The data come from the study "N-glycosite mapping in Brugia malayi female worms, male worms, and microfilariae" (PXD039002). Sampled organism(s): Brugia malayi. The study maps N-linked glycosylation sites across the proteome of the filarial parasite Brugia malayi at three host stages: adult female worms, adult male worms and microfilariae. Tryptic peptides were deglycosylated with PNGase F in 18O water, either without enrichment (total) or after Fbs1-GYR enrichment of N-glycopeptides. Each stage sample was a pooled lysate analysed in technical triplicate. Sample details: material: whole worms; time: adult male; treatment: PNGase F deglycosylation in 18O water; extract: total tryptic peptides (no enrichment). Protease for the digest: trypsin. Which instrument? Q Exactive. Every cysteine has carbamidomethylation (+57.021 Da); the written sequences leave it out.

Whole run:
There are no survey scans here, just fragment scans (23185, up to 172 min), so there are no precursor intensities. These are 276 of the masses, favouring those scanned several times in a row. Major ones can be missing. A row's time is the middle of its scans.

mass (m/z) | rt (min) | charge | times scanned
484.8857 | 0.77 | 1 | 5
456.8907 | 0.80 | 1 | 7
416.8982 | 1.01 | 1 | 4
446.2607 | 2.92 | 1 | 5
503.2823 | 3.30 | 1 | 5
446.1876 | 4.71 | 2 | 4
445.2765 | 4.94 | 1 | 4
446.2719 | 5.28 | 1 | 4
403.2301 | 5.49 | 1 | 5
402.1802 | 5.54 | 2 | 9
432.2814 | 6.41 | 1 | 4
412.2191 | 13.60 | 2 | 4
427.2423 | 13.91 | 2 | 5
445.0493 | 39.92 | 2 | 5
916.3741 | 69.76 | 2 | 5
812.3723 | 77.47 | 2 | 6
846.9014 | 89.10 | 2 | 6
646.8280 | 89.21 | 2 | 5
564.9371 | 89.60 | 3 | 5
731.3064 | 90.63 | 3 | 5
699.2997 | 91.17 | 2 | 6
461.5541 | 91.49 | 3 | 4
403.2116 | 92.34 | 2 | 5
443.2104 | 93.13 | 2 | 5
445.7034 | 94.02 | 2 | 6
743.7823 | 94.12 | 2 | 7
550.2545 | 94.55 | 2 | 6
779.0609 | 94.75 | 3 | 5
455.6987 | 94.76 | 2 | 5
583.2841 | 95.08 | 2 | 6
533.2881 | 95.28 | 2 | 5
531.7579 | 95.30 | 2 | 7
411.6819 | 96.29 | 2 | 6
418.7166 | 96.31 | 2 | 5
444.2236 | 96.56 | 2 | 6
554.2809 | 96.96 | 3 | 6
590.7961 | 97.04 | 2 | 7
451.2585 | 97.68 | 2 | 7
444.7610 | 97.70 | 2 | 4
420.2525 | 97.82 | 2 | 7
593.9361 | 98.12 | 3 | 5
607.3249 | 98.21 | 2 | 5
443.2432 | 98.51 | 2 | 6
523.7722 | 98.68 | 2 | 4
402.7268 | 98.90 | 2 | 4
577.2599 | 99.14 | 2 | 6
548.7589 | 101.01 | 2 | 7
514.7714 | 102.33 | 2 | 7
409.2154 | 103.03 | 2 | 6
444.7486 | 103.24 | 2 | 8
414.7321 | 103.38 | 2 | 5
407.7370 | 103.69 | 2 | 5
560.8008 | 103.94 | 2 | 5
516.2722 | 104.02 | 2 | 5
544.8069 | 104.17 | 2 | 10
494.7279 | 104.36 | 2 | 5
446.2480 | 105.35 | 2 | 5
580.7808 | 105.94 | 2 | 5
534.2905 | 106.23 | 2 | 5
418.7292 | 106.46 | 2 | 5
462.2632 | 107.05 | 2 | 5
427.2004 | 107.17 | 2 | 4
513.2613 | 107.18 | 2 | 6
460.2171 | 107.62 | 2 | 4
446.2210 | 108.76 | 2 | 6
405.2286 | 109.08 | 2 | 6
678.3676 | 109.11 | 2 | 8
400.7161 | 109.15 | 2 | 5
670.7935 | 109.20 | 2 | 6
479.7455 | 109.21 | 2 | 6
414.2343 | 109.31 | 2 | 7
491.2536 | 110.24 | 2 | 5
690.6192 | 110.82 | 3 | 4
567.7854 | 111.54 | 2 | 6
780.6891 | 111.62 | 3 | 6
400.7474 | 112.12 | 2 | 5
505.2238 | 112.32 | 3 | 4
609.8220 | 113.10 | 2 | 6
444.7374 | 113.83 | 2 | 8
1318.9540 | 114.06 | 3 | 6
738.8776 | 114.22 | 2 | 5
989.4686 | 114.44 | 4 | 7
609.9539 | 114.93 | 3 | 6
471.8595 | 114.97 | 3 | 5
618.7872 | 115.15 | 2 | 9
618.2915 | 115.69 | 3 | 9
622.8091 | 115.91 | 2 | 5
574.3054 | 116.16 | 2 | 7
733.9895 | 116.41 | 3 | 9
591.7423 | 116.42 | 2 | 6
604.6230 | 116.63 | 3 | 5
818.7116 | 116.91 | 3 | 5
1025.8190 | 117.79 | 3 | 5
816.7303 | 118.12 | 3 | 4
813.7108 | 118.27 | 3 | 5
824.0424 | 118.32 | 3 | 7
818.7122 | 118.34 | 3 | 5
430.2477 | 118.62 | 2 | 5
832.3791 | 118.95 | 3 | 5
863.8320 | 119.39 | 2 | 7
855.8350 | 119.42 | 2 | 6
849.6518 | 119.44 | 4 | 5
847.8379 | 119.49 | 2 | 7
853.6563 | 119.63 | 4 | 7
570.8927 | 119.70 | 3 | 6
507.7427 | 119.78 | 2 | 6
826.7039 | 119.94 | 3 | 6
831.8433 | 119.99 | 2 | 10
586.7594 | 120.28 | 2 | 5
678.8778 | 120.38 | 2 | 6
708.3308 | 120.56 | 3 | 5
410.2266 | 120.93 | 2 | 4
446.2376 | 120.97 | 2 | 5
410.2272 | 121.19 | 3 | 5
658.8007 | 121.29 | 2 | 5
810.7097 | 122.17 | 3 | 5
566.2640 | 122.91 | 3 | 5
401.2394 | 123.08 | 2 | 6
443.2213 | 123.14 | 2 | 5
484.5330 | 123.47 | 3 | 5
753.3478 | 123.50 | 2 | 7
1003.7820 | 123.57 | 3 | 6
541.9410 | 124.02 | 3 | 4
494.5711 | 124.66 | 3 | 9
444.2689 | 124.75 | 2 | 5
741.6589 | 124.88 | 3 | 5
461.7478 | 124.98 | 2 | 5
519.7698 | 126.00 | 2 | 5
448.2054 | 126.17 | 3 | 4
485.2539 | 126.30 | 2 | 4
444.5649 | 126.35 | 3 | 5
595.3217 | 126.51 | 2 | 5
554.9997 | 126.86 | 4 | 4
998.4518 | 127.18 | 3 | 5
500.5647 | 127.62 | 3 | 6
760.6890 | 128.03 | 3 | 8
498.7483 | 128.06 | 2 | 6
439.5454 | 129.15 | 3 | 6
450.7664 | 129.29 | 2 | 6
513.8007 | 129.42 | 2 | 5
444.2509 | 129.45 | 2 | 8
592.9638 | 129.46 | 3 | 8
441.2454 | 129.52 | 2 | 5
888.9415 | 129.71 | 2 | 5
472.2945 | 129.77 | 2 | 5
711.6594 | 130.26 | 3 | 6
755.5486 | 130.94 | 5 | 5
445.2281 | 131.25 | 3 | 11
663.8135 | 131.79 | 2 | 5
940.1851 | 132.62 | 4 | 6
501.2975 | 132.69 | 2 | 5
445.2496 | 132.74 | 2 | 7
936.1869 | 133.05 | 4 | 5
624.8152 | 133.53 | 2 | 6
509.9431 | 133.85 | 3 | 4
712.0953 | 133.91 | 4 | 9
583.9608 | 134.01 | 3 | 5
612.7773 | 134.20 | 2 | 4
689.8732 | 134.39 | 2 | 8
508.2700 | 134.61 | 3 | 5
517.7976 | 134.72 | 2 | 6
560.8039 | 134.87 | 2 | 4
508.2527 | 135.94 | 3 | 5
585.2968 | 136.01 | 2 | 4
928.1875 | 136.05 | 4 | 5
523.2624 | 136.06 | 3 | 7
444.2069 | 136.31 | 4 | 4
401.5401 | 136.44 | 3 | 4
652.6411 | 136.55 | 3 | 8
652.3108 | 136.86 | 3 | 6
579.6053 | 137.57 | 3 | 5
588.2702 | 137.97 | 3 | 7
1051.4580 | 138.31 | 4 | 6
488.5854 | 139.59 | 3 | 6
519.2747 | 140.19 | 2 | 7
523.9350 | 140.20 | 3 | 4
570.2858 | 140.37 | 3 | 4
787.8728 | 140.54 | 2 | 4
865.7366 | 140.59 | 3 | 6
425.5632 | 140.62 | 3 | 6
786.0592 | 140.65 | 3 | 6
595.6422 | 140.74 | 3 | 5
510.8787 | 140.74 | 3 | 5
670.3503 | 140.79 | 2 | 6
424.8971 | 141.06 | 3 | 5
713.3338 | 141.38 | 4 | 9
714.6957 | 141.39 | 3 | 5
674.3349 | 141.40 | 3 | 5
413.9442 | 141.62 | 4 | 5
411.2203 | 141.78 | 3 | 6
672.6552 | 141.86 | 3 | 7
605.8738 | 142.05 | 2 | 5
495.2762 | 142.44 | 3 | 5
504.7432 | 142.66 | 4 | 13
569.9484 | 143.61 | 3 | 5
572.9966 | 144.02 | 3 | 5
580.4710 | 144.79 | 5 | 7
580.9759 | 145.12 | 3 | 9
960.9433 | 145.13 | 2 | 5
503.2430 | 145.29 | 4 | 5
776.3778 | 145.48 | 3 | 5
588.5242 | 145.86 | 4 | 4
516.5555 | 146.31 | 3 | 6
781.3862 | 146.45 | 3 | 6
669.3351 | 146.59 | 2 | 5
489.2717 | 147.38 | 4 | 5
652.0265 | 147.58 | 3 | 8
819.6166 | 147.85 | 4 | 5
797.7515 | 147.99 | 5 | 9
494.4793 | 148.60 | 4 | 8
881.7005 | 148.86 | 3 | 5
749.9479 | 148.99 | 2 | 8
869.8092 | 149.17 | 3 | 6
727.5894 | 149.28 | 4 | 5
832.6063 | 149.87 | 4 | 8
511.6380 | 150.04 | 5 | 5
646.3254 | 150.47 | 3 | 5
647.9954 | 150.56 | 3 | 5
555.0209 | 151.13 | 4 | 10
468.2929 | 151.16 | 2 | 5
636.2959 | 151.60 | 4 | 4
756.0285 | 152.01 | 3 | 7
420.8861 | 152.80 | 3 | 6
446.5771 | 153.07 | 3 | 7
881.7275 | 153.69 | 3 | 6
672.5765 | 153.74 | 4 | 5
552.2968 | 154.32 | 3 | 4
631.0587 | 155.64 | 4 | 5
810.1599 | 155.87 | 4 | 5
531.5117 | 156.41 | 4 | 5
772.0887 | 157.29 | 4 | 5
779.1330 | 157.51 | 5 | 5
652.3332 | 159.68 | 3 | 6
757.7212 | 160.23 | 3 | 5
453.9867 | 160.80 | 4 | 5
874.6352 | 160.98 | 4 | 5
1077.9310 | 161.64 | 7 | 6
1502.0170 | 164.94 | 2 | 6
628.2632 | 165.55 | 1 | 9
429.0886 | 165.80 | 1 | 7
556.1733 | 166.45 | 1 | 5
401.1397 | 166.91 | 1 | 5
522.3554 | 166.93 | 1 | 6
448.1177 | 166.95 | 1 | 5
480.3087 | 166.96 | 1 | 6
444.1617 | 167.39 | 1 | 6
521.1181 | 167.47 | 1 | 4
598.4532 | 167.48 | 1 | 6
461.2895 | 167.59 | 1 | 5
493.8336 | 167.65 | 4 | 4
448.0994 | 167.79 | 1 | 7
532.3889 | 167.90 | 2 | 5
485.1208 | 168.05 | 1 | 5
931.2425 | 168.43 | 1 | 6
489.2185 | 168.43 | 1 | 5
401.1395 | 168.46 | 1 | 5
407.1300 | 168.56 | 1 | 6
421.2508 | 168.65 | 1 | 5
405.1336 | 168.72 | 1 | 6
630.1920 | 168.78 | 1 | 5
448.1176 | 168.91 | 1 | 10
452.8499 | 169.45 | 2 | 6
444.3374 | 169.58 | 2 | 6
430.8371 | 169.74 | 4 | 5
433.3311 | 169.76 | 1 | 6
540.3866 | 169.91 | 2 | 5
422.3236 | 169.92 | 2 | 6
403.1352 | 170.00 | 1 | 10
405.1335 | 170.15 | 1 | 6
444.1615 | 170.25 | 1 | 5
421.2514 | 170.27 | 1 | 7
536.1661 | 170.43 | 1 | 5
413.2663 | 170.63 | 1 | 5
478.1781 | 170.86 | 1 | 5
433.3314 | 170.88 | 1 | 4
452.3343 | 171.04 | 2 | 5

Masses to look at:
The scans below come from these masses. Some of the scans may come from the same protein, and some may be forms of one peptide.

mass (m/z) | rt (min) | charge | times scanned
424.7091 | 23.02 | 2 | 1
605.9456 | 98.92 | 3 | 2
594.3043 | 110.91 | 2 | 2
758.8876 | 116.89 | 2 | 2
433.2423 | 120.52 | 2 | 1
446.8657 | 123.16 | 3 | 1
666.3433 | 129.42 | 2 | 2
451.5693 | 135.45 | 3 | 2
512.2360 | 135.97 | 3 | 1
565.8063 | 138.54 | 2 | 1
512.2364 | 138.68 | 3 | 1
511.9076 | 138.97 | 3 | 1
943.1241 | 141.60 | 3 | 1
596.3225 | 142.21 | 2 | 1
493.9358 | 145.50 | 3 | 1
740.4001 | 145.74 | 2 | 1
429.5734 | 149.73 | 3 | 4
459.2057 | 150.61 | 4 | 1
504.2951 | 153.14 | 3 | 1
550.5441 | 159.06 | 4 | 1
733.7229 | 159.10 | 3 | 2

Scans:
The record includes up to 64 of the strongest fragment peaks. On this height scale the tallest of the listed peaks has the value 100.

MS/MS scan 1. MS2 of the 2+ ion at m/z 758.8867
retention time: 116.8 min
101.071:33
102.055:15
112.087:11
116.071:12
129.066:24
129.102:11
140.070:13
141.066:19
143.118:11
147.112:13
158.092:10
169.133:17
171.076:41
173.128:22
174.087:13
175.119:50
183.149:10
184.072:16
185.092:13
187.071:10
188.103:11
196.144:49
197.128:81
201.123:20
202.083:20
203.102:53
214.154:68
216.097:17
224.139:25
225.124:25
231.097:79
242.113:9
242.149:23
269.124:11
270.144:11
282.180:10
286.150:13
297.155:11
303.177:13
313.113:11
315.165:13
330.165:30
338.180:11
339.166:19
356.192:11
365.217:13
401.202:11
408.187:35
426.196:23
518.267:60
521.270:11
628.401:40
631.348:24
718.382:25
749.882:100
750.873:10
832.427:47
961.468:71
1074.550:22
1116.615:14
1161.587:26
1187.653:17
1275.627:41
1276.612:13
ID: QLNSLENSISQQR (prob. 0.99)
Interpreted peaks:
  101.071 a1
  102.055 imm. E
  112.087 imm. R-NH3
  158.092 y1-NH3
  173.128 int SL-CO
  174.087 int NS-CO
  175.119 y1
  184.072 int NS-H2O
  188.103 int SQ-CO
  201.123 int SL
  202.083 int NS
  214.154 a2
  216.097 int SQ
  224.139 b2-H2O
  225.124 b2-NH3
  242.149 b2
  286.150 y2-NH3
  297.155 int LNS-H2O
  303.177 y2
  315.165 int LNS
  338.180 b3-H2O
  339.166 b3-NH3
  356.192 b3
  426.196 b4-NH3
  518.267 y4
  631.348 y5
  718.382 y6
  749.882 prec-H2O++
  832.427 y7
  961.468 y8
  1074.550 y9
  1161.587 y10
  1275.627 y11
Further peaks fit a co-eluting peptide: TEVASSNTVPLATVK (2+, m/z 758.91): y1 147.112, b2 231.097, b3 330.165, b4 401.202, y6 628.401, y12 1187.653

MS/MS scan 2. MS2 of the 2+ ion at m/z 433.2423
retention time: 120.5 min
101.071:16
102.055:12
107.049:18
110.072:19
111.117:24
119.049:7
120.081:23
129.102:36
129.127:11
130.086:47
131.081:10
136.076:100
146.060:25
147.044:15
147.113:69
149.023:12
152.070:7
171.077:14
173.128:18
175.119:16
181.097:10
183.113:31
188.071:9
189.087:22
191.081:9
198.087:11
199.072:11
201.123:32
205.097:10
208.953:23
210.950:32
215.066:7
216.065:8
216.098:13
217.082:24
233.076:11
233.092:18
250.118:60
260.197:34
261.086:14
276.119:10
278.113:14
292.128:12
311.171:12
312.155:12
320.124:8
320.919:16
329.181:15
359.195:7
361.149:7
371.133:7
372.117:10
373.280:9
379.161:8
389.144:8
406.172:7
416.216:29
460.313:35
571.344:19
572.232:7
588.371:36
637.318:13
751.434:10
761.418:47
ID: NYQSLIK (prob. 0.99)
Interpreted peaks:
  101.071 imm. Q
  129.102 y1-H2O
  130.086 y1-NH3
  136.076 imm. Y
  147.113 y1
  250.118 a2
  260.197 y2
  261.086 b2-NH3
  278.113 b2
  311.171 int QSL-H2O
  329.181 int QSL
  361.149 int YQS-H2O
  373.280 y3
  379.161 int YQS
  389.144 b3-NH3
  406.172 b3
  460.313 y4
  571.344 y5-NH3
  588.371 y5
  751.434 y6

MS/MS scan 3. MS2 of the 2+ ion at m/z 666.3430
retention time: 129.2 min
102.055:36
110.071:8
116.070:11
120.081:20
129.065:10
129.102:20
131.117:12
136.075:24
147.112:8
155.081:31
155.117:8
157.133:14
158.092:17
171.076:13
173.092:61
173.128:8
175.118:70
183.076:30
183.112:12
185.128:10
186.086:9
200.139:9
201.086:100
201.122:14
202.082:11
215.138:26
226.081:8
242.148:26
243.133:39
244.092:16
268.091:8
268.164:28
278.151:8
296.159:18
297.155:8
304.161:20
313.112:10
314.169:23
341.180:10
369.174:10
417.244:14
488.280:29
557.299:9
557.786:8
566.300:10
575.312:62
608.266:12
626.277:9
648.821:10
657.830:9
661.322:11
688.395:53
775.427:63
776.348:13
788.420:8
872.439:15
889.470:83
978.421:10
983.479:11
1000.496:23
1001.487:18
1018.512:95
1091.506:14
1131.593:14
ID: EAIENSLSALER (prob. 0.99)
Interpreted peaks:
  102.055 a1
  157.133 int AI-CO
  158.092 y1-NH3
  173.092 a2
  173.128 int SL-CO
  175.118 y1
  183.076 b2-H2O
  183.112 int SL-H2O
  185.128 int AI
  201.086 b2
  201.122 int SL
  202.082 int NS
  215.138 int IE-CO
  226.081 int EN-H2O
  243.133 int IE
  244.092 int EN
  296.159 b3-H2O
  304.161 y2
  314.169 b3
  417.244 y3
  488.280 y4
  557.299 y5-H2O
  557.786 y10-NH3++
  566.300 y10++
  575.312 y5
  626.277 b6-H2O
  657.830 prec-NH3++
  688.395 y6
  775.427 y7
  872.439 y8-NH3
  889.470 y8
  1000.496 y9-H2O
  1001.487 y9-NH3
  1018.512 y9
  1131.593 y10

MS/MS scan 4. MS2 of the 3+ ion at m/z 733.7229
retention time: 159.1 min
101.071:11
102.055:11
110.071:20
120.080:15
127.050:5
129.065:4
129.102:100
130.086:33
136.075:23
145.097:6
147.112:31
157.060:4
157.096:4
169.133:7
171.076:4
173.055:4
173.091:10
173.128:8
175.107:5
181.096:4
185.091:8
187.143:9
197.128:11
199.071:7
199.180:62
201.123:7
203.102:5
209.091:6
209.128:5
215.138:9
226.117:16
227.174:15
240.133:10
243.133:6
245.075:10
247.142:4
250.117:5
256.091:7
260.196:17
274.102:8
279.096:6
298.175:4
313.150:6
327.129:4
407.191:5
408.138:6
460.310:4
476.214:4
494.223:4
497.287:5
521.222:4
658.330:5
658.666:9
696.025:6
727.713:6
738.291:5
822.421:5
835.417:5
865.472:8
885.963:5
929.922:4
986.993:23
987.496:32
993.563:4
Relative to scan 2, this peptide measures about 1333.68 Da heavier. Recurring here: scan 2's y1, y2 and y4.
ID: LISDKYDELEKNYQSLIK (prob. 0.99)
Interpreted peaks:
  101.071 imm. Q
  102.055 imm. E
  129.102 y1-H2O
  130.086 y1-NH3
  136.075 imm. Y
  147.112 y1
  187.143 y3++
  199.180 a2
  227.174 b2
  260.196 y2
  407.191 int DKY
  408.138 int YDE
  460.310 y4
  494.223 int SDKY
  497.287 y8++
  521.222 int YDEL
  658.330 y16+++
  658.666 y16+++ 13C
  696.025 y17+++
  727.713 prec-H2O+++
  835.417 b7
  865.472 y7
  885.963 y14++
  986.993 y16++
  987.496 y16++ 13C
  993.563 y8

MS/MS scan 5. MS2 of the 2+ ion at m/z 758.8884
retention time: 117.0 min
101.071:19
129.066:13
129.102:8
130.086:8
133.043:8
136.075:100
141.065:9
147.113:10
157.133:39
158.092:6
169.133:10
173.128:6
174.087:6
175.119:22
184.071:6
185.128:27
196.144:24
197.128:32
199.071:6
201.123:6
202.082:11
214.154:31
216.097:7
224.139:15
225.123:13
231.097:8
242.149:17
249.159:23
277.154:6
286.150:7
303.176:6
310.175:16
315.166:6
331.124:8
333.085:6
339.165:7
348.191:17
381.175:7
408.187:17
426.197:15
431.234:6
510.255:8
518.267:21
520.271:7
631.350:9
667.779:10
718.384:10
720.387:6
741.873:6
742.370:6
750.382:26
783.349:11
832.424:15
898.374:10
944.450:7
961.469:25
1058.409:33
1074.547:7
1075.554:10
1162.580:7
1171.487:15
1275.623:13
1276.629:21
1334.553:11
Same precursor as scan 1 and at about the same time. Shared peaks include scan 1's y2, y4, y5, y6, y7, y8, y9 and y11.
ID: QLNSLENSISQQR (prob. 0.99)
Interpreted peaks:
  101.071 a1
  158.092 y1-NH3
  175.119 y1
  214.154 a2
  224.139 b2-H2O
  225.123 b2-NH3
  242.149 b2
  286.150 y2-NH3
  303.176 y2
  315.166 int LNS
  331.124 int ENS
  339.165 b3-NH3
  426.197 b4-NH3
  431.234 y3
  518.267 y4
  631.350 y5
  718.384 y6
  832.424 y7
  961.469 y8
  1074.547 y9
  1075.554 y9 13C
  1275.623 y11

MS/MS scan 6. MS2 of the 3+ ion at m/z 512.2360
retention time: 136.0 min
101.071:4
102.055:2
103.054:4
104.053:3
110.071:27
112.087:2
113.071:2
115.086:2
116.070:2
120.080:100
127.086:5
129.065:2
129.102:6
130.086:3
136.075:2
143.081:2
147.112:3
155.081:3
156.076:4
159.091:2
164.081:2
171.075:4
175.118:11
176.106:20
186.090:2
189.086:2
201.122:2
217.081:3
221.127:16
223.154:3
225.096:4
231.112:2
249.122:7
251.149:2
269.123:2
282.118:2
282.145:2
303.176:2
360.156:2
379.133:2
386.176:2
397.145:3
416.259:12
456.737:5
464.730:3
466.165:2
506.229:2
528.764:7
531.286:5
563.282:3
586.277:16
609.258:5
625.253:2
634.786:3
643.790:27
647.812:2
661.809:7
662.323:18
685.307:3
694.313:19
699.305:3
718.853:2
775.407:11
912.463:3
ID: FTDN(deam)GSHIMDLQR (prob. 0.99)
Interpreted peaks:
  101.071 imm. Q
  104.053 imm. M
  110.071 imm. H
  112.087 imm. R-NH3
  120.080 imm. F
  175.118 y1
  189.086 int TD-CO
  217.081 int TD
  221.127 a2
  223.154 int HI-CO
  225.096 int SH
  231.112 b2-H2O
  249.122 b2
  251.149 int HI
  282.118 int GSH
  303.176 y2
  360.156 int IMD
  397.145 int N(deam)GSH
  416.259 y3
  456.737 y7++
  506.229 prec-H2O+++
  528.764 y9++
  531.286 y4
  586.277 y10++
  634.786 y11-H2O++
  643.790 y11++
  662.323 y5
  685.307 y12-H2O++
  694.313 y12++
  775.407 y6
  912.463 y7

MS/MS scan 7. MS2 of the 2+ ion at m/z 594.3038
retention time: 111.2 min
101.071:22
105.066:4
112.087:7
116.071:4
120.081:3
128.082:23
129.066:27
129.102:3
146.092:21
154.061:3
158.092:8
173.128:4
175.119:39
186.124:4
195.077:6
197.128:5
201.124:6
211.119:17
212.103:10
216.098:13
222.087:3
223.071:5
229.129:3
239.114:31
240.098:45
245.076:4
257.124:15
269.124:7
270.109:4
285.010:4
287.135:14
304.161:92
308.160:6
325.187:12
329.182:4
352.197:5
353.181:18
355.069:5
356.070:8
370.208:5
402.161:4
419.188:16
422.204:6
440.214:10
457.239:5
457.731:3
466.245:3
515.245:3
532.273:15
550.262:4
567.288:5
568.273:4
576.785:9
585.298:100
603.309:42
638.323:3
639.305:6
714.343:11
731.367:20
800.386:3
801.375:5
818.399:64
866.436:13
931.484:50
ID: QQLSQALDER (prob. 0.99)
Interpreted peaks:
  101.071 a1
  112.087 imm. R-NH3
  158.092 y1-NH3
  173.128 int LS-CO
  175.119 y1
  201.124 int LS
  216.098 int SQ
  229.129 a2
  239.114 b2-H2O
  240.098 b2-NH3
  245.076 int DE
  257.124 b2
  287.135 y2-NH3
  304.161 y2
  329.182 int QLS
  352.197 b3-H2O
  353.181 b3-NH3
  370.208 b3
  402.161 y3-NH3
  419.188 y3
  440.214 b4-NH3
  457.239 b4
  457.731 y8-NH3++
  466.245 y8++
  515.245 y4-NH3
  532.273 y4
  567.288 b5-H2O
  568.273 b5-NH3
  585.298 b5
  603.309 y5
  638.323 b6-H2O
  639.305 b6-NH3
  714.343 y6-NH3
  731.367 y6
  800.386 y7-H2O
  801.375 y7-NH3
  818.399 y7
  866.436 b8-H2O
  931.484 y8

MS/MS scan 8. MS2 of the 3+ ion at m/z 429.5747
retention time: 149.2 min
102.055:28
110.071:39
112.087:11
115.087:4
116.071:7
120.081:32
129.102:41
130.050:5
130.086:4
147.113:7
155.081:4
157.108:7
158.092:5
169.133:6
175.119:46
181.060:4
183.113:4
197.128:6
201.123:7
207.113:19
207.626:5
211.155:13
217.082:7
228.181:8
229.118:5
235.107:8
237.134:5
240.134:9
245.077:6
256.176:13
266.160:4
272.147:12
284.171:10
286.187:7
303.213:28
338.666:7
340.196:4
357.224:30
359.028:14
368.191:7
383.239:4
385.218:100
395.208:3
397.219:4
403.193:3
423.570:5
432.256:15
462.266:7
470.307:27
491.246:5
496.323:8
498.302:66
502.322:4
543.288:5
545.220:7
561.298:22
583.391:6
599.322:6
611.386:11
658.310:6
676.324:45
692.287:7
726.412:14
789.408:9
ID: RVEILDEEKR (prob. 0.99)
Interpreted peaks:
  102.055 imm. E
  112.087 imm. R-NH3
  120.081 b2-NH3++
  157.108 y1-H2O
  158.092 y1-NH3
  175.119 y1
  201.123 int VE-CO
  207.626 y3-H2O++
  217.082 int DE-CO
  228.181 a2
  229.118 int VE
  245.077 int DE
  256.176 b2
  272.147 y4-H2O++
  286.187 y2-NH3
  303.213 y2
  338.666 y5++
  357.224 a3
  368.191 b3-NH3
  385.218 b3
  395.208 y6++
  423.570 prec-H2O+++
  432.256 y3
  470.307 a4
  498.302 b4
  543.288 y4-H2O
  561.298 y4
  583.391 a5
  611.386 b5
  658.310 y5-H2O
  676.324 y5
  726.412 b6
  789.408 y6

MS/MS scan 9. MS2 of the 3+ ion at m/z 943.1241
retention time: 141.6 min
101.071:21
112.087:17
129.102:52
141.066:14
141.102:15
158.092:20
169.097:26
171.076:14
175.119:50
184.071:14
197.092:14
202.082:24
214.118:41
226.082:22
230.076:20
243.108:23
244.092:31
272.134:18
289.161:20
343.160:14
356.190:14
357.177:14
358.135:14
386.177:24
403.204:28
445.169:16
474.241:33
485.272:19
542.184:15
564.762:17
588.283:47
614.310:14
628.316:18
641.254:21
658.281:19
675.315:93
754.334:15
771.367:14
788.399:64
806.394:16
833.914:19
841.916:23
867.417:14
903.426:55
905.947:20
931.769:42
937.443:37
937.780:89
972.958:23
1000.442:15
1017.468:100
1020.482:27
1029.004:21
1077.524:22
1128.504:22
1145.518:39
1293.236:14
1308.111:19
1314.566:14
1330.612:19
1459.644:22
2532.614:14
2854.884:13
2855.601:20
ID: VNSDNQILKDQLENAQNDLSNANNR (prob. 0.99)
Interpreted peaks:
  101.071 imm. Q
  112.087 imm. R-NH3
  158.092 y1-NH3
  175.119 y1
  184.071 int NS-H2O
  197.092 b2-NH3
  202.082 int NS
  214.118 b2
  230.076 int DN
  243.108 int NQ
  244.092 int DQ
  272.134 y2-NH3
  289.161 y2
  343.160 int NDL
  356.190 int NQI
  357.177 int DQL
  358.135 int DNQ
  386.177 y3-NH3
  403.204 y3
  445.169 int SDNQ
  474.241 y4
  485.272 int LKDQ
  588.283 y5
  628.316 b11++
  641.254 b6-NH3
  658.281 b6
  675.315 y6
  754.334 b7-NH3
  771.367 b7
  788.399 y7
  806.394 b14++
  841.916 b15++
  867.417 b8-NH3
  903.426 y8
  905.947 b16++
  937.443 prec-NH3+++
  937.780 prec-NH3+++ 13C
  1000.442 y9-NH3
  1017.468 y9
  1020.482 b18++
  1029.004 y18++
  1128.504 y10-NH3
  1145.518 y10
  1330.612 y12
  1459.644 y13

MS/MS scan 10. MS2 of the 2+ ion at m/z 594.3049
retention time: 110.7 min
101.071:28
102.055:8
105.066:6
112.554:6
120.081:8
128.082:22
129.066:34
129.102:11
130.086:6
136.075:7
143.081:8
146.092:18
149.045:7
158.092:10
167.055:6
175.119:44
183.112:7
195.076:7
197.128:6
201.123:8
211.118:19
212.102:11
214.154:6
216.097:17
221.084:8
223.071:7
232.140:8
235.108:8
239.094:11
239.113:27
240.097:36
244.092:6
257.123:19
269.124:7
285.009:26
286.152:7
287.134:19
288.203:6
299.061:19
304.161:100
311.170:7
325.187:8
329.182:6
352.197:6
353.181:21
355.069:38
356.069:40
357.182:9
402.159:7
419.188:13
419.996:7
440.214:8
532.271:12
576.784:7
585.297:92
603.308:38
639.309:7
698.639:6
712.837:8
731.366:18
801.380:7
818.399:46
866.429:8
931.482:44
Same precursor as scan 7. Shared peaks include scan 7's y1, y2, y3, y4, y5, y6, y7 and y8.
ID: QQLSQALDER (prob. 0.99)
Interpreted peaks:
  101.071 a1
  102.055 imm. E
  158.092 y1-NH3
  175.119 y1
  183.112 int LS-H2O
  201.123 int LS
  216.097 int SQ
  239.113 b2-H2O
  240.097 b2-NH3
  257.123 b2
  286.152 y2-H2O
  287.134 y2-NH3
  304.161 y2
  311.170 int QLS-H2O
  329.182 int QLS
  352.197 b3-H2O
  353.181 b3-NH3
  357.182 y6-H2O++
  402.159 y3-NH3
  419.188 y3
  440.214 b4-NH3
  532.271 y4
  585.297 b5
  603.308 y5
  639.309 b6-NH3
  731.366 y6
  818.399 y7
  866.429 b8-H2O
  931.482 y8

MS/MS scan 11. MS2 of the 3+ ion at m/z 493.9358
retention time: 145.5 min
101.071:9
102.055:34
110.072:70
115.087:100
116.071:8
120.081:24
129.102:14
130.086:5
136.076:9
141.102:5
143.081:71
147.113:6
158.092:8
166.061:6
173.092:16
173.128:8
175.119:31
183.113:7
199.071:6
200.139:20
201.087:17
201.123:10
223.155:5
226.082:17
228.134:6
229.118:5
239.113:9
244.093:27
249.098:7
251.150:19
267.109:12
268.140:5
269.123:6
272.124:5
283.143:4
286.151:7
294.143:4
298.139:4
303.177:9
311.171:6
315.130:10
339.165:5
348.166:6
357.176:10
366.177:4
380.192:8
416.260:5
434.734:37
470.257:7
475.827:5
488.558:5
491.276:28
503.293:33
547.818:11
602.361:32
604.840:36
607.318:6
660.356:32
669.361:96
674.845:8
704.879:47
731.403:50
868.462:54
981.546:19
ID: AAENILHEVSLQR (prob. 0.99)
Interpreted peaks:
  101.071 imm. Q
  102.055 imm. E
  110.072 imm. H
  115.087 a2
  143.081 b2
  158.092 y1-NH3
  173.092 int AE-CO
  173.128 int SL-CO
  175.119 y1
  183.113 int SL-H2O
  200.139 int NI-CO
  201.087 int AE
  201.123 int SL
  223.155 int LH-CO
  226.082 int EN-H2O
  228.134 int NI
  229.118 int EV
  239.113 int HE-CO
  244.093 int EN
  249.098 int HE-H2O
  251.150 int LH
  267.109 int HE
  272.124 b3
  286.151 y2-NH3
  303.177 y2
  315.130 int AEN
  339.165 int ENI-H2O
  348.166 int HEV-H2O
  357.176 int ENI
  366.177 int HEV
  380.192 int LHE
  416.260 y3
  434.734 y7++
  470.257 y12+++
  491.276 y8++
  503.293 y4
  547.818 y9++
  602.361 y5
  604.840 y10++
  660.356 y11-H2O++
  669.361 y11++
  704.879 y12++
  731.403 y6
  868.462 y7
  981.546 y8

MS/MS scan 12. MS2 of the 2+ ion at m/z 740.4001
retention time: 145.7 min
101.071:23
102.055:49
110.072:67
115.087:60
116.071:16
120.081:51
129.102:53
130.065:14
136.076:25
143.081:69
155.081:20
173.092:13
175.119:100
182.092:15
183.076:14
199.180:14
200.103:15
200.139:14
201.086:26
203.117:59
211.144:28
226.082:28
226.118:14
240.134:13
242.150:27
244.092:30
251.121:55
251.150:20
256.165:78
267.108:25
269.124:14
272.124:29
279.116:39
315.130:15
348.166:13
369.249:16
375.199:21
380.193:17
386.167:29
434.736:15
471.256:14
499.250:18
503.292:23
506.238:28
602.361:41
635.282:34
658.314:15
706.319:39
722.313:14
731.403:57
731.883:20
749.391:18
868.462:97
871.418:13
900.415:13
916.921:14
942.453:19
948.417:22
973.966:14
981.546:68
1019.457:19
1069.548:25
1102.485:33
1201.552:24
Same neutral mass as scan 11, in a different charge state and at about the same time. Shared peaks include scan 11's b3, y1, y4, y5, y6, y7, y7++ and y8.
ID: AAENILHEVSLQR (prob. 0.99)
Interpreted peaks:
  101.071 imm. Q
  102.055 imm. E
  110.072 imm. H
  115.087 a2
  143.081 b2
  175.119 y1
  272.124 b3
  315.130 int AEN
  375.199 b7++
  380.193 int LHE
  386.167 b4
  434.736 y7++
  471.256 a5
  499.250 b5
  503.292 y4
  602.361 y5
  731.403 y6
  731.883 prec-NH3++
  749.391 b7
  868.462 y7
  981.546 y8
Further peaks fit a co-eluting peptide: AAILQAEKDELANQAEM(ox)AER (3+, m/z 739.70): b3 256.165, b4 369.249, y6 722.313, b10 1069.548

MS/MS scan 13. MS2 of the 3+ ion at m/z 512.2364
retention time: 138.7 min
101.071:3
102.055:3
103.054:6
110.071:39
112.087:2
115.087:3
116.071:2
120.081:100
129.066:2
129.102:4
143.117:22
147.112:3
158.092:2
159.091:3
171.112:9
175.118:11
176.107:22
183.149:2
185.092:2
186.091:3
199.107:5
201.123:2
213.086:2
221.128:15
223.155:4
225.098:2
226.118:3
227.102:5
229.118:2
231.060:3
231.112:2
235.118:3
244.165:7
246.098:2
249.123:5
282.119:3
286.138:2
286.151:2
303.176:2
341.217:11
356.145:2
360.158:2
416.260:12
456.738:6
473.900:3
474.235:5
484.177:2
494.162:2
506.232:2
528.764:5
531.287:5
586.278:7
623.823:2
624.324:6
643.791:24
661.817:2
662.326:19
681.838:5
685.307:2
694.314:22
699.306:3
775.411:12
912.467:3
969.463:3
The same precursor as scan 6, but 3 min later. Shared peaks include scan 6's y5, y6, y7, y7++, y9++, y10++, y11++ and y12++.
ID: FTDN(deam)GSHIMDLQR (prob. 0.99)
Interpreted peaks:
  101.071 imm. Q
  110.071 imm. H
  112.087 imm. R-NH3
  120.081 imm. F
  158.092 y1-NH3
  175.118 y1
  201.123 int DL-CO
  221.128 a2
  225.098 int SH
  229.118 int DL
  231.060 int DN(deam)
  231.112 b2-H2O
  249.123 b2
  282.119 int GSH
  286.151 y2-NH3
  303.176 y2
  360.158 int IMD
  416.260 y3
  456.738 y7++
  506.232 prec-H2O+++
  528.764 y9++
  531.287 y4
  586.278 y10++
  643.791 y11++
  662.326 y5
  685.307 y12-H2O++
  694.314 y12++
  775.411 y6
  912.467 y7

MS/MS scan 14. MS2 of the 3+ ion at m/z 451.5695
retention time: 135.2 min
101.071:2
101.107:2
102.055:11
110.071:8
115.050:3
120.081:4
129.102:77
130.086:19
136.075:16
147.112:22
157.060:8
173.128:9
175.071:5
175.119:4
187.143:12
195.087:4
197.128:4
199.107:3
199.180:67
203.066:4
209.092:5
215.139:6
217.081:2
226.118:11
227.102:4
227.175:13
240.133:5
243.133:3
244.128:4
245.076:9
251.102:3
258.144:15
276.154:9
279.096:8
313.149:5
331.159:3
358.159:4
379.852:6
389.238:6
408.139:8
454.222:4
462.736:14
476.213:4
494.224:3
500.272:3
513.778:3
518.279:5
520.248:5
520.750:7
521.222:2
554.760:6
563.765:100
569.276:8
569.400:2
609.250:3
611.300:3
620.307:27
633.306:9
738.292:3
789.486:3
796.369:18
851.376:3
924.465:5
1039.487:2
Against scan 4, this peptide measures about 846.46 Da lighter. Shared peaks include scan 4's b2 and y1. Shifted by that mass, divided by the ion's charge: scan 4's y14++ to 462.736 (y7++ here), y16++ to 563.765 (y9++ here).
ID: LISDKYDELEK (prob. 0.99)
Interpreted peaks:
  101.107 imm. K
  102.055 imm. E
  129.102 y1-H2O
  130.086 y1-NH3
  136.075 imm. Y
  147.112 y1
  175.071 int SD-CO
  199.180 a2
  203.066 int SD
  215.139 int EL-CO
  217.081 int DE-CO
  227.175 b2
  243.133 int EL
  244.128 int DK
  245.076 int DE
  251.102 int YD-CO
  258.144 y2-H2O
  276.154 y2
  279.096 int YD
  313.149 int SDK-H2O
  331.159 int SDK
  358.159 int DEL
  389.238 y3
  408.139 int YDE
  454.222 y7-NH3++
  462.736 y7++
  494.224 int SDKY
  500.272 y4-H2O
  518.279 y4
  520.248 y8++
  521.222 int YDEL
  554.760 y9-H2O++
  563.765 y9++
  611.300 y10-H2O++
  620.307 y10++
  633.306 y5
  796.369 y6
  924.465 y7
  1039.487 y8

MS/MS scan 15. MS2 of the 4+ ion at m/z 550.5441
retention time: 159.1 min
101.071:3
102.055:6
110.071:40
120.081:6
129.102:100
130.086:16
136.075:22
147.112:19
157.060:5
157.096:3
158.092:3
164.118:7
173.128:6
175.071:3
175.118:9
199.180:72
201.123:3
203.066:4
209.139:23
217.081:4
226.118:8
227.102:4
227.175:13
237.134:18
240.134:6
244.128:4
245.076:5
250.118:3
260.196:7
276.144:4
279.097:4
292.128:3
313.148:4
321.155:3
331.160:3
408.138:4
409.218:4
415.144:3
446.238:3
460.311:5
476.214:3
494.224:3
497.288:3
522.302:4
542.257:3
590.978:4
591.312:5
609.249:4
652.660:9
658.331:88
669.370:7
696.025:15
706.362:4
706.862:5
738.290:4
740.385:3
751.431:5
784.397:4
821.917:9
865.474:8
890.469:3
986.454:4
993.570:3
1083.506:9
Same neutral mass as scan 4, in a different charge state and at about the same time. The peaks in common include scan 4's y1, y2, y4, y7, y8, y8++, y16+++ and y17+++.
ID: LISDKYDELEKNYQSLIK (prob. 0.99)
Interpreted peaks:
  101.071 imm. Q
  102.055 imm. E
  129.102 y1-H2O
  130.086 y1-NH3
  136.075 imm. Y
  147.112 y1
  173.128 int IS-CO
  175.071 int SD-CO
  199.180 a2
  201.123 int IS
  203.066 int SD
  217.081 int DE-CO
  227.175 b2
  244.128 int DK
  245.076 int DE
  260.196 y2
  279.097 int YD
  292.128 int YQ
  313.148 int SDK-H2O
  331.160 int SDK
  408.138 int YDE
  460.311 y4
  494.224 int SDKY
  497.288 y8++
  590.978 y14+++
  591.312 y14+++ 13C
  658.331 y16+++
  696.025 y17+++
  740.385 y12++
  751.431 y6
  821.917 y13++
  865.474 y7
  993.570 y8
Further peaks fit a co-eluting peptide: HVSIKPSDDFLAYR (3+, m/z 549.95): y1 175.118, b2 237.134, y3 409.218, y4 522.302, y5 669.370, y6 784.397, y8 986.454, y9 1083.506

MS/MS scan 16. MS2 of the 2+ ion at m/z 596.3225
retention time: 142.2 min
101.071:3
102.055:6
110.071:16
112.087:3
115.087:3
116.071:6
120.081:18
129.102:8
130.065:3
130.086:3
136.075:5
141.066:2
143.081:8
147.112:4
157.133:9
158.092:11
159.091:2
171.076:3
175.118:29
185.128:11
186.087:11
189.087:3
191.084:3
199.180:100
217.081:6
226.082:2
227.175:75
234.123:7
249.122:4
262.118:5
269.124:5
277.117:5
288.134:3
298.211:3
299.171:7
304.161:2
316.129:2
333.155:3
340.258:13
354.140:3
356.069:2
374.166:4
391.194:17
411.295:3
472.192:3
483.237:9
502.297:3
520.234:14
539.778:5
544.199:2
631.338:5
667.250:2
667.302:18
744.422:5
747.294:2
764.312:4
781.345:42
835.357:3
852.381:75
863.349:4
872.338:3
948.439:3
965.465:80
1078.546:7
ID: LLLANFESER (prob. 0.99)
Interpreted peaks:
  102.055 imm. E
  112.087 imm. R-NH3
  120.081 imm. F
  157.133 int LA-CO
  158.092 y1-NH3
  175.118 y1
  185.128 int LA
  186.087 int AN
  189.087 int ES-CO
  199.180 a2
  217.081 int ES
  227.175 b2
  234.123 int NF-CO
  249.122 int FE-CO
  262.118 int NF
  277.117 int FE
  298.211 int LLA
  299.171 int LAN
  304.161 y2
  333.155 int ANF
  340.258 b3
  374.166 y3-NH3
  391.194 y3
  411.295 b4
  483.237 y8++
  520.234 y4
  539.778 y9++
  667.302 y5
  764.312 y6-NH3
  781.345 y6
  835.357 y7-NH3
  852.381 y7
  948.439 y8-NH3
  965.465 y8
  1078.546 y9

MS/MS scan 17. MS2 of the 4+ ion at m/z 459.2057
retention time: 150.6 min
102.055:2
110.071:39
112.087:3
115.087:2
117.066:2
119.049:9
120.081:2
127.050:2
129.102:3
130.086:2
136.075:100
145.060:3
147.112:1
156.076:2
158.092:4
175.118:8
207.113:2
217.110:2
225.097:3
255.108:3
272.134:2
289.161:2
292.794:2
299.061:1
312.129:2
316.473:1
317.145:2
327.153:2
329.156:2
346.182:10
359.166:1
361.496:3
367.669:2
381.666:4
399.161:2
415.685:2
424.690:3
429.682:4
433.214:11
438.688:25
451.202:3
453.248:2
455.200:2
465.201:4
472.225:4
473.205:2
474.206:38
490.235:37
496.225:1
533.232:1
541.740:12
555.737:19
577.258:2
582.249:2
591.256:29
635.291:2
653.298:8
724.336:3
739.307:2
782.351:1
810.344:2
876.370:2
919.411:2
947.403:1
ID: HSDRHENAYAYGSGNR (prob. 0.99)
Interpreted peaks:
  102.055 imm. E
  110.071 imm. H
  112.087 imm. R-NH3
  117.066 int GS-CO
  127.050 int GS-H2O
  136.075 imm. Y
  145.060 int GS
  158.092 y1-NH3
  175.118 y1
  217.110 y4++
  225.097 b2
  272.134 y2-NH3
  289.161 y2
  292.794 b7+++
  312.129 a3
  316.473 b8+++
  317.145 b5++
  327.153 y6++
  329.156 y3-NH3
  346.182 y3
  359.166 int SDR
  381.666 b6++
  429.682 b7-H2O++
  433.214 y4
  438.688 b7++
  465.201 b8-H2O++
  472.225 y5-H2O
  473.205 y5-NH3
  474.206 b8++
  490.235 y5
  496.225 b4
  555.737 b9++
  582.249 b10-H2O++
  591.256 b10++
  635.291 y6-H2O
  653.298 y6
  724.336 y7
  876.370 b7
  919.411 a8
  947.403 b8

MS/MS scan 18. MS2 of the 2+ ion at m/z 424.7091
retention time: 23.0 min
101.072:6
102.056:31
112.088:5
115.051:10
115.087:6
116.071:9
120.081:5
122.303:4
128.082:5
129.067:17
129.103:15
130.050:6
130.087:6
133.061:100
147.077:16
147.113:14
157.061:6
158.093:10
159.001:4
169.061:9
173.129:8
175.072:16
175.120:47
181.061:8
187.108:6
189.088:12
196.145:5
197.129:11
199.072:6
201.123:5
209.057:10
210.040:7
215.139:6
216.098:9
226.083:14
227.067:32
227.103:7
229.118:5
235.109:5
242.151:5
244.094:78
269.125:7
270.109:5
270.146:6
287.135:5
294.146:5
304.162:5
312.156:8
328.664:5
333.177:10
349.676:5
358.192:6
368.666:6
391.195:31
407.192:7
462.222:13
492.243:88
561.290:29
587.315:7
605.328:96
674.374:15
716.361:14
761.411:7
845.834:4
ID: DQLTSER (prob. 0.99)
Interpreted peaks:
  101.072 imm. Q
  102.056 imm. E
  112.088 imm. R-NH3
  158.093 y1-NH3
  175.120 y1
  189.088 int TS
  197.129 int LT-H2O
  215.139 int LT
  216.098 a2
  226.083 b2-H2O
  227.067 b2-NH3
  242.151 int QL
  244.094 b2
  287.135 y2-NH3
  304.162 y2
  358.192 y6-H2O++
  391.195 y3
  492.243 y4
  587.315 y5-H2O
  605.328 y5
  716.361 y6-NH3

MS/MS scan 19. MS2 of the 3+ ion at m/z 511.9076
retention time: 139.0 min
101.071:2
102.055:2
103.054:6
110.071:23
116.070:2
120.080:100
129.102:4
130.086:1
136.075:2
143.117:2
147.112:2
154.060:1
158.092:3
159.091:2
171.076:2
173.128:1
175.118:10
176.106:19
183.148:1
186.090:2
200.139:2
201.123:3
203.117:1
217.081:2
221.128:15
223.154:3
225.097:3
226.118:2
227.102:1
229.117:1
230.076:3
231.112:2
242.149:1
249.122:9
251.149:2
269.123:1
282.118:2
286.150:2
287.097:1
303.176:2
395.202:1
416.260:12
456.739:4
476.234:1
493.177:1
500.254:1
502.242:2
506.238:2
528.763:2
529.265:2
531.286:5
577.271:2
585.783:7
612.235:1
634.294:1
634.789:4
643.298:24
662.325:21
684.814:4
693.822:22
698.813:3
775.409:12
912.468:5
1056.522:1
Compared with scan 6, the neutral mass is about 0.99 Da lighter. Recurring here: that scan's y2, y3, y4, y5, y6, y7, y7++ and y9++. Moved by the same mass, divided by the ion's charge: scan 6's y10++ to 585.783, y11++ to 643.298, y12++ to 693.822.
ID: FTDNGSHIMDLQR (prob. 0.99)
Interpreted peaks:
  101.071 imm. Q
  110.071 imm. H
  120.080 imm. F
  158.092 y1-NH3
  175.118 y1
  201.123 int DL-CO
  217.081 int TD
  221.128 a2
  223.154 int HI-CO
  225.097 int SH
  229.117 int DL
  230.076 int DN
  231.112 b2-H2O
  242.149 int LQ
  249.122 b2
  251.149 int HI
  282.118 int GSH
  286.150 y2-NH3
  287.097 int DNG
  303.176 y2
  395.202 int GSHI
  416.260 y3
  456.739 y7++
  500.254 y8++
  528.763 y9++
  529.265 y9++ 13C
  531.286 y4
  577.271 y10-NH3++
  585.783 y10++
  634.294 y11-H2O++
  634.789 y11-NH3++
  643.298 y11++
  662.325 y5
  684.814 y12-H2O++
  693.822 y12++
  775.409 y6
  912.468 y7
  1056.522 y9

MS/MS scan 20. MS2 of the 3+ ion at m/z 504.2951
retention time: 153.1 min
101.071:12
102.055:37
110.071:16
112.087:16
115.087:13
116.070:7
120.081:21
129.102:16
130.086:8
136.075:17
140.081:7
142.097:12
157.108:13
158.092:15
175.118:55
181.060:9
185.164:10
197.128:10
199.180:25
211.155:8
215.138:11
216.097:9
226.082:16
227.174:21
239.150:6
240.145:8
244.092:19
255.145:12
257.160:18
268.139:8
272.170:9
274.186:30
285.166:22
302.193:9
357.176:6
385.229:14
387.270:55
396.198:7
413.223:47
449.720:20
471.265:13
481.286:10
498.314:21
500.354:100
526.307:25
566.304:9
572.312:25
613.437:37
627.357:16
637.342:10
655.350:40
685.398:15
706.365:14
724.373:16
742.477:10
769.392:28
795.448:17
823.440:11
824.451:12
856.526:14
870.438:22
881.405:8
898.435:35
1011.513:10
ID: RQQLENELLIVR (prob. 0.99)
Interpreted peaks:
  101.071 imm. Q
  102.055 imm. E
  112.087 imm. R-NH3
  157.108 y1-H2O
  158.092 y1-NH3
  175.118 y1
  199.180 int LL-CO
  216.097 int EN-CO
  226.082 int EN-H2O
  227.174 int LL
  244.092 int EN
  255.145 b4-NH3++
  257.160 y2-NH3
  268.139 b2-NH3
  274.186 y2
  285.166 b2
  357.176 int LEN
  385.229 a3
  387.270 y3
  396.198 b3-NH3
  413.223 b3
  449.720 b7++
  498.314 a4
  500.354 y4
  526.307 b4
  613.437 y5
  627.357 a5
  637.342 b5-H2O
  655.350 b5
  742.477 y6
  769.392 b6
  856.526 y7
  870.438 a7
  881.405 b7-NH3
  898.435 b7
  1011.513 b8

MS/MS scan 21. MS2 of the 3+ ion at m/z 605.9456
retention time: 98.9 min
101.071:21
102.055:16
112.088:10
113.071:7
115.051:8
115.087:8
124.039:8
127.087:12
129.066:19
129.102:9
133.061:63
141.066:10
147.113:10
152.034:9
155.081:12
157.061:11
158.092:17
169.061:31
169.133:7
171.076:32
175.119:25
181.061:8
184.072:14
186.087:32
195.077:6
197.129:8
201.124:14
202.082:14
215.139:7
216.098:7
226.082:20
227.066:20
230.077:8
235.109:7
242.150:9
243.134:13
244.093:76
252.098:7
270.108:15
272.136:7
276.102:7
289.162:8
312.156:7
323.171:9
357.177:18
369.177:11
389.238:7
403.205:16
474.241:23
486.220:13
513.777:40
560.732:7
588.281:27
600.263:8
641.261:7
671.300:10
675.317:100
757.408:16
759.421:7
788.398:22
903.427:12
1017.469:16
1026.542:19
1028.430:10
Against scan 9, the neutral mass is about 1011.54 Da lighter. Shared peaks include that scan's y2, y3, y4, y5, y6, y7, y8 and y9.
ID: DQLENAQNDLSNANNR (prob. 0.99)
Interpreted peaks:
  101.071 imm. Q
  102.055 imm. E
  112.088 imm. R-NH3
  158.092 y1-NH3
  175.119 y1
  184.072 int SN-H2O
  186.087 int NA
  201.124 int LS
  202.082 int SN
  215.139 int LE-CO
  216.098 a2
  226.082 b2-H2O
  227.066 b2-NH3
  230.077 int ND
  242.150 int QL
  243.134 int LE
  244.093 b2
  272.136 y2-NH3
  289.162 y2
  357.177 b3
  403.205 y3
  474.241 y4
  486.220 b4
  588.281 y5
  600.263 b5
  671.300 b6
  675.317 y6
  788.398 y7
  903.427 y8
  1017.469 y9
  1028.430 b9

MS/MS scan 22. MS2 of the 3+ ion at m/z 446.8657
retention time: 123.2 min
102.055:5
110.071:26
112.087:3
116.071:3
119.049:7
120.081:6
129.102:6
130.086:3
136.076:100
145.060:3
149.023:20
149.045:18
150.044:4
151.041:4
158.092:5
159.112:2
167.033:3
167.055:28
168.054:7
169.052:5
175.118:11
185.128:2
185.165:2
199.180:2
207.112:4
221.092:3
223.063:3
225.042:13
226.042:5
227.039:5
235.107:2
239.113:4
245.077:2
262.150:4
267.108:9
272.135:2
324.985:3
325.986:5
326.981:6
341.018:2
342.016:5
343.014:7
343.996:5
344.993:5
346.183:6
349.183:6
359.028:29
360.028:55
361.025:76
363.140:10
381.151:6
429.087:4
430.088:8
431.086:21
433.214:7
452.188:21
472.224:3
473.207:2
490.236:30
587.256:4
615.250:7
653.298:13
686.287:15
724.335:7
Relative to scan 17, the neutral mass is about 495.22 Da lighter. Shared peaks include scan 17's y1, y3, y4, y5, y6 and y7. Shifted by that mass: scan 17's b7 to 381.151 (b3 here), b8 to 452.188 (b4 here).
ID: HENAYAYGSGNR (prob. 0.99)
Interpreted peaks:
  102.055 imm. E
  110.071 imm. H
  112.087 imm. R-NH3
  136.076 imm. Y
  145.060 int GS
  158.092 y1-NH3
  175.118 y1
  207.112 int AY-CO
  221.092 int YG
  235.107 int AY
  239.113 a2
  267.108 b2
  272.135 y2-NH3
  346.183 y3
  363.140 b3-H2O
  381.151 b3
  433.214 y4
  452.188 b4
  472.224 y5-H2O
  473.207 y5-NH3
  490.236 y5
  587.256 a5
  615.250 b5
  653.298 y6
  686.287 b6
  724.335 y7

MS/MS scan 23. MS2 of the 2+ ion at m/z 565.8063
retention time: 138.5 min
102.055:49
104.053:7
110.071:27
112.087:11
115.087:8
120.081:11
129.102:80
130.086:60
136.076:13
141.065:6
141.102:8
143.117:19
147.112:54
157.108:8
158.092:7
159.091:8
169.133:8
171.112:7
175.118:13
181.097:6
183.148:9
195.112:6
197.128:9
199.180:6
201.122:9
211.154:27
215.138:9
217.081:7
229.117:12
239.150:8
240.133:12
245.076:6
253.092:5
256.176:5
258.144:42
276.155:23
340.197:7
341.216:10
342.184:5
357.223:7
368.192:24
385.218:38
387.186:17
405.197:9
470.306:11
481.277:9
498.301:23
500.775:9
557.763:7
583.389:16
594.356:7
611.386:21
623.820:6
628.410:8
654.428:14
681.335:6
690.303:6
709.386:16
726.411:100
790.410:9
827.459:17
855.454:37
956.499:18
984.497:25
Against scan 8, the neutral mass is about 156.10 Da lighter. The peaks in common include scan 8's b2, b3, b4, b5 and b6. Moved by the same mass: that scan's y2 to 147.112 (y1 here), y3 to 276.155 (y2 here), y4 to 405.197 (y3 here).
ID: RVEILDEEK (prob. 0.99)
Interpreted peaks:
  102.055 imm. E
  112.087 imm. R-NH3
  129.102 y1-H2O
  130.086 y1-NH3
  147.112 y1
  201.122 int VE-CO
  217.081 int DE-CO
  229.117 int VE
  239.150 b2-NH3
  245.076 int DE
  256.176 b2
  258.144 y2-H2O
  276.155 y2
  357.223 a3
  368.192 b3-NH3
  385.218 b3
  387.186 y3-H2O
  405.197 y3
  470.306 a4
  481.277 b4-NH3
  498.301 b4
  583.389 a5
  594.356 b5-NH3
  611.386 b5
  709.386 b6-NH3
  726.411 b6
  827.459 a7
  855.454 b7
  956.499 y8-H2O
  984.497 b8

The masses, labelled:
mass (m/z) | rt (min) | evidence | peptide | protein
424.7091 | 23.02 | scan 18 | DQLTSER | Bma-lfi-1.1
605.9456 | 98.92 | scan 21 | DQLENAQNDLSNANNR | Bma-lfi-1.1
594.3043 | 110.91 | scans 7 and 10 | QQLSQALDER | Bma-lfi-1.1
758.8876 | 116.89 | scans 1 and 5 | QLNSLENSISQQR | Bma-lfi-1.1
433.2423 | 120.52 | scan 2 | NYQSLIK | Bma-lfi-1.1
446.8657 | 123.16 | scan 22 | HENAYAYGSGNR | Bma-lfi-1.1
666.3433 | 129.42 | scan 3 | EAIENSLSALER | Bma-lfi-1.1
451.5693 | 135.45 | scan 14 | LISDKYDELEK | Bma-lfi-1.1
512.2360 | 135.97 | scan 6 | FTDN(deam)GSHIMDLQR | Bma-lfi-1.1
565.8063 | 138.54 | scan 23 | RVEILDEEK | Bma-lfi-1.1
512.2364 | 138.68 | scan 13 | FTDN(deam)GSHIMDLQR | Bma-lfi-1.1
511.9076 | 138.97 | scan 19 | FTDNGSHIMDLQR | Bma-lfi-1.1
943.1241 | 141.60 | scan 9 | VNSDNQILKDQLENAQNDLSNANNR | Bma-lfi-1.1
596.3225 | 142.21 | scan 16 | LLLANFESER | Bma-lfi-1.1
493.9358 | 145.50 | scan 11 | AAENILHEVSLQR | Bma-lfi-1.1
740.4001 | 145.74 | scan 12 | AAENILHEVSLQR | Bma-lfi-1.1
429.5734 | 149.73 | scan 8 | RVEILDEEKR | Bma-lfi-1.1
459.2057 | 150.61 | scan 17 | HSDRHENAYAYGSGNR | Bma-lfi-1.1
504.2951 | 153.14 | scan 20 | RQQLENELLIVR | Bma-lfi-1.1
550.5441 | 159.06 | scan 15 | LISDKYDELEKNYQSLIK | Bma-lfi-1.1
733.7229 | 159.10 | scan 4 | LISDKYDELEKNYQSLIK | Bma-lfi-1.1

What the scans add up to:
- Scans 1, 2, 3, 4, 5, 6, 7, 8, 9, 10, 11, 12, 13, 14, 15, 16, 17, 18, 19, 20, 21, 22 and 23: 17 peptides of Major antigen, putative (Bma-lfi-1.1, A0A4E9FCT2). These scans cover residues 1531-1540, 1595-1631, 1641-1653, 1668-1680, 1688-1697, 1720-1772, 1851-1857 and 1926-1941 of its 2029 residues.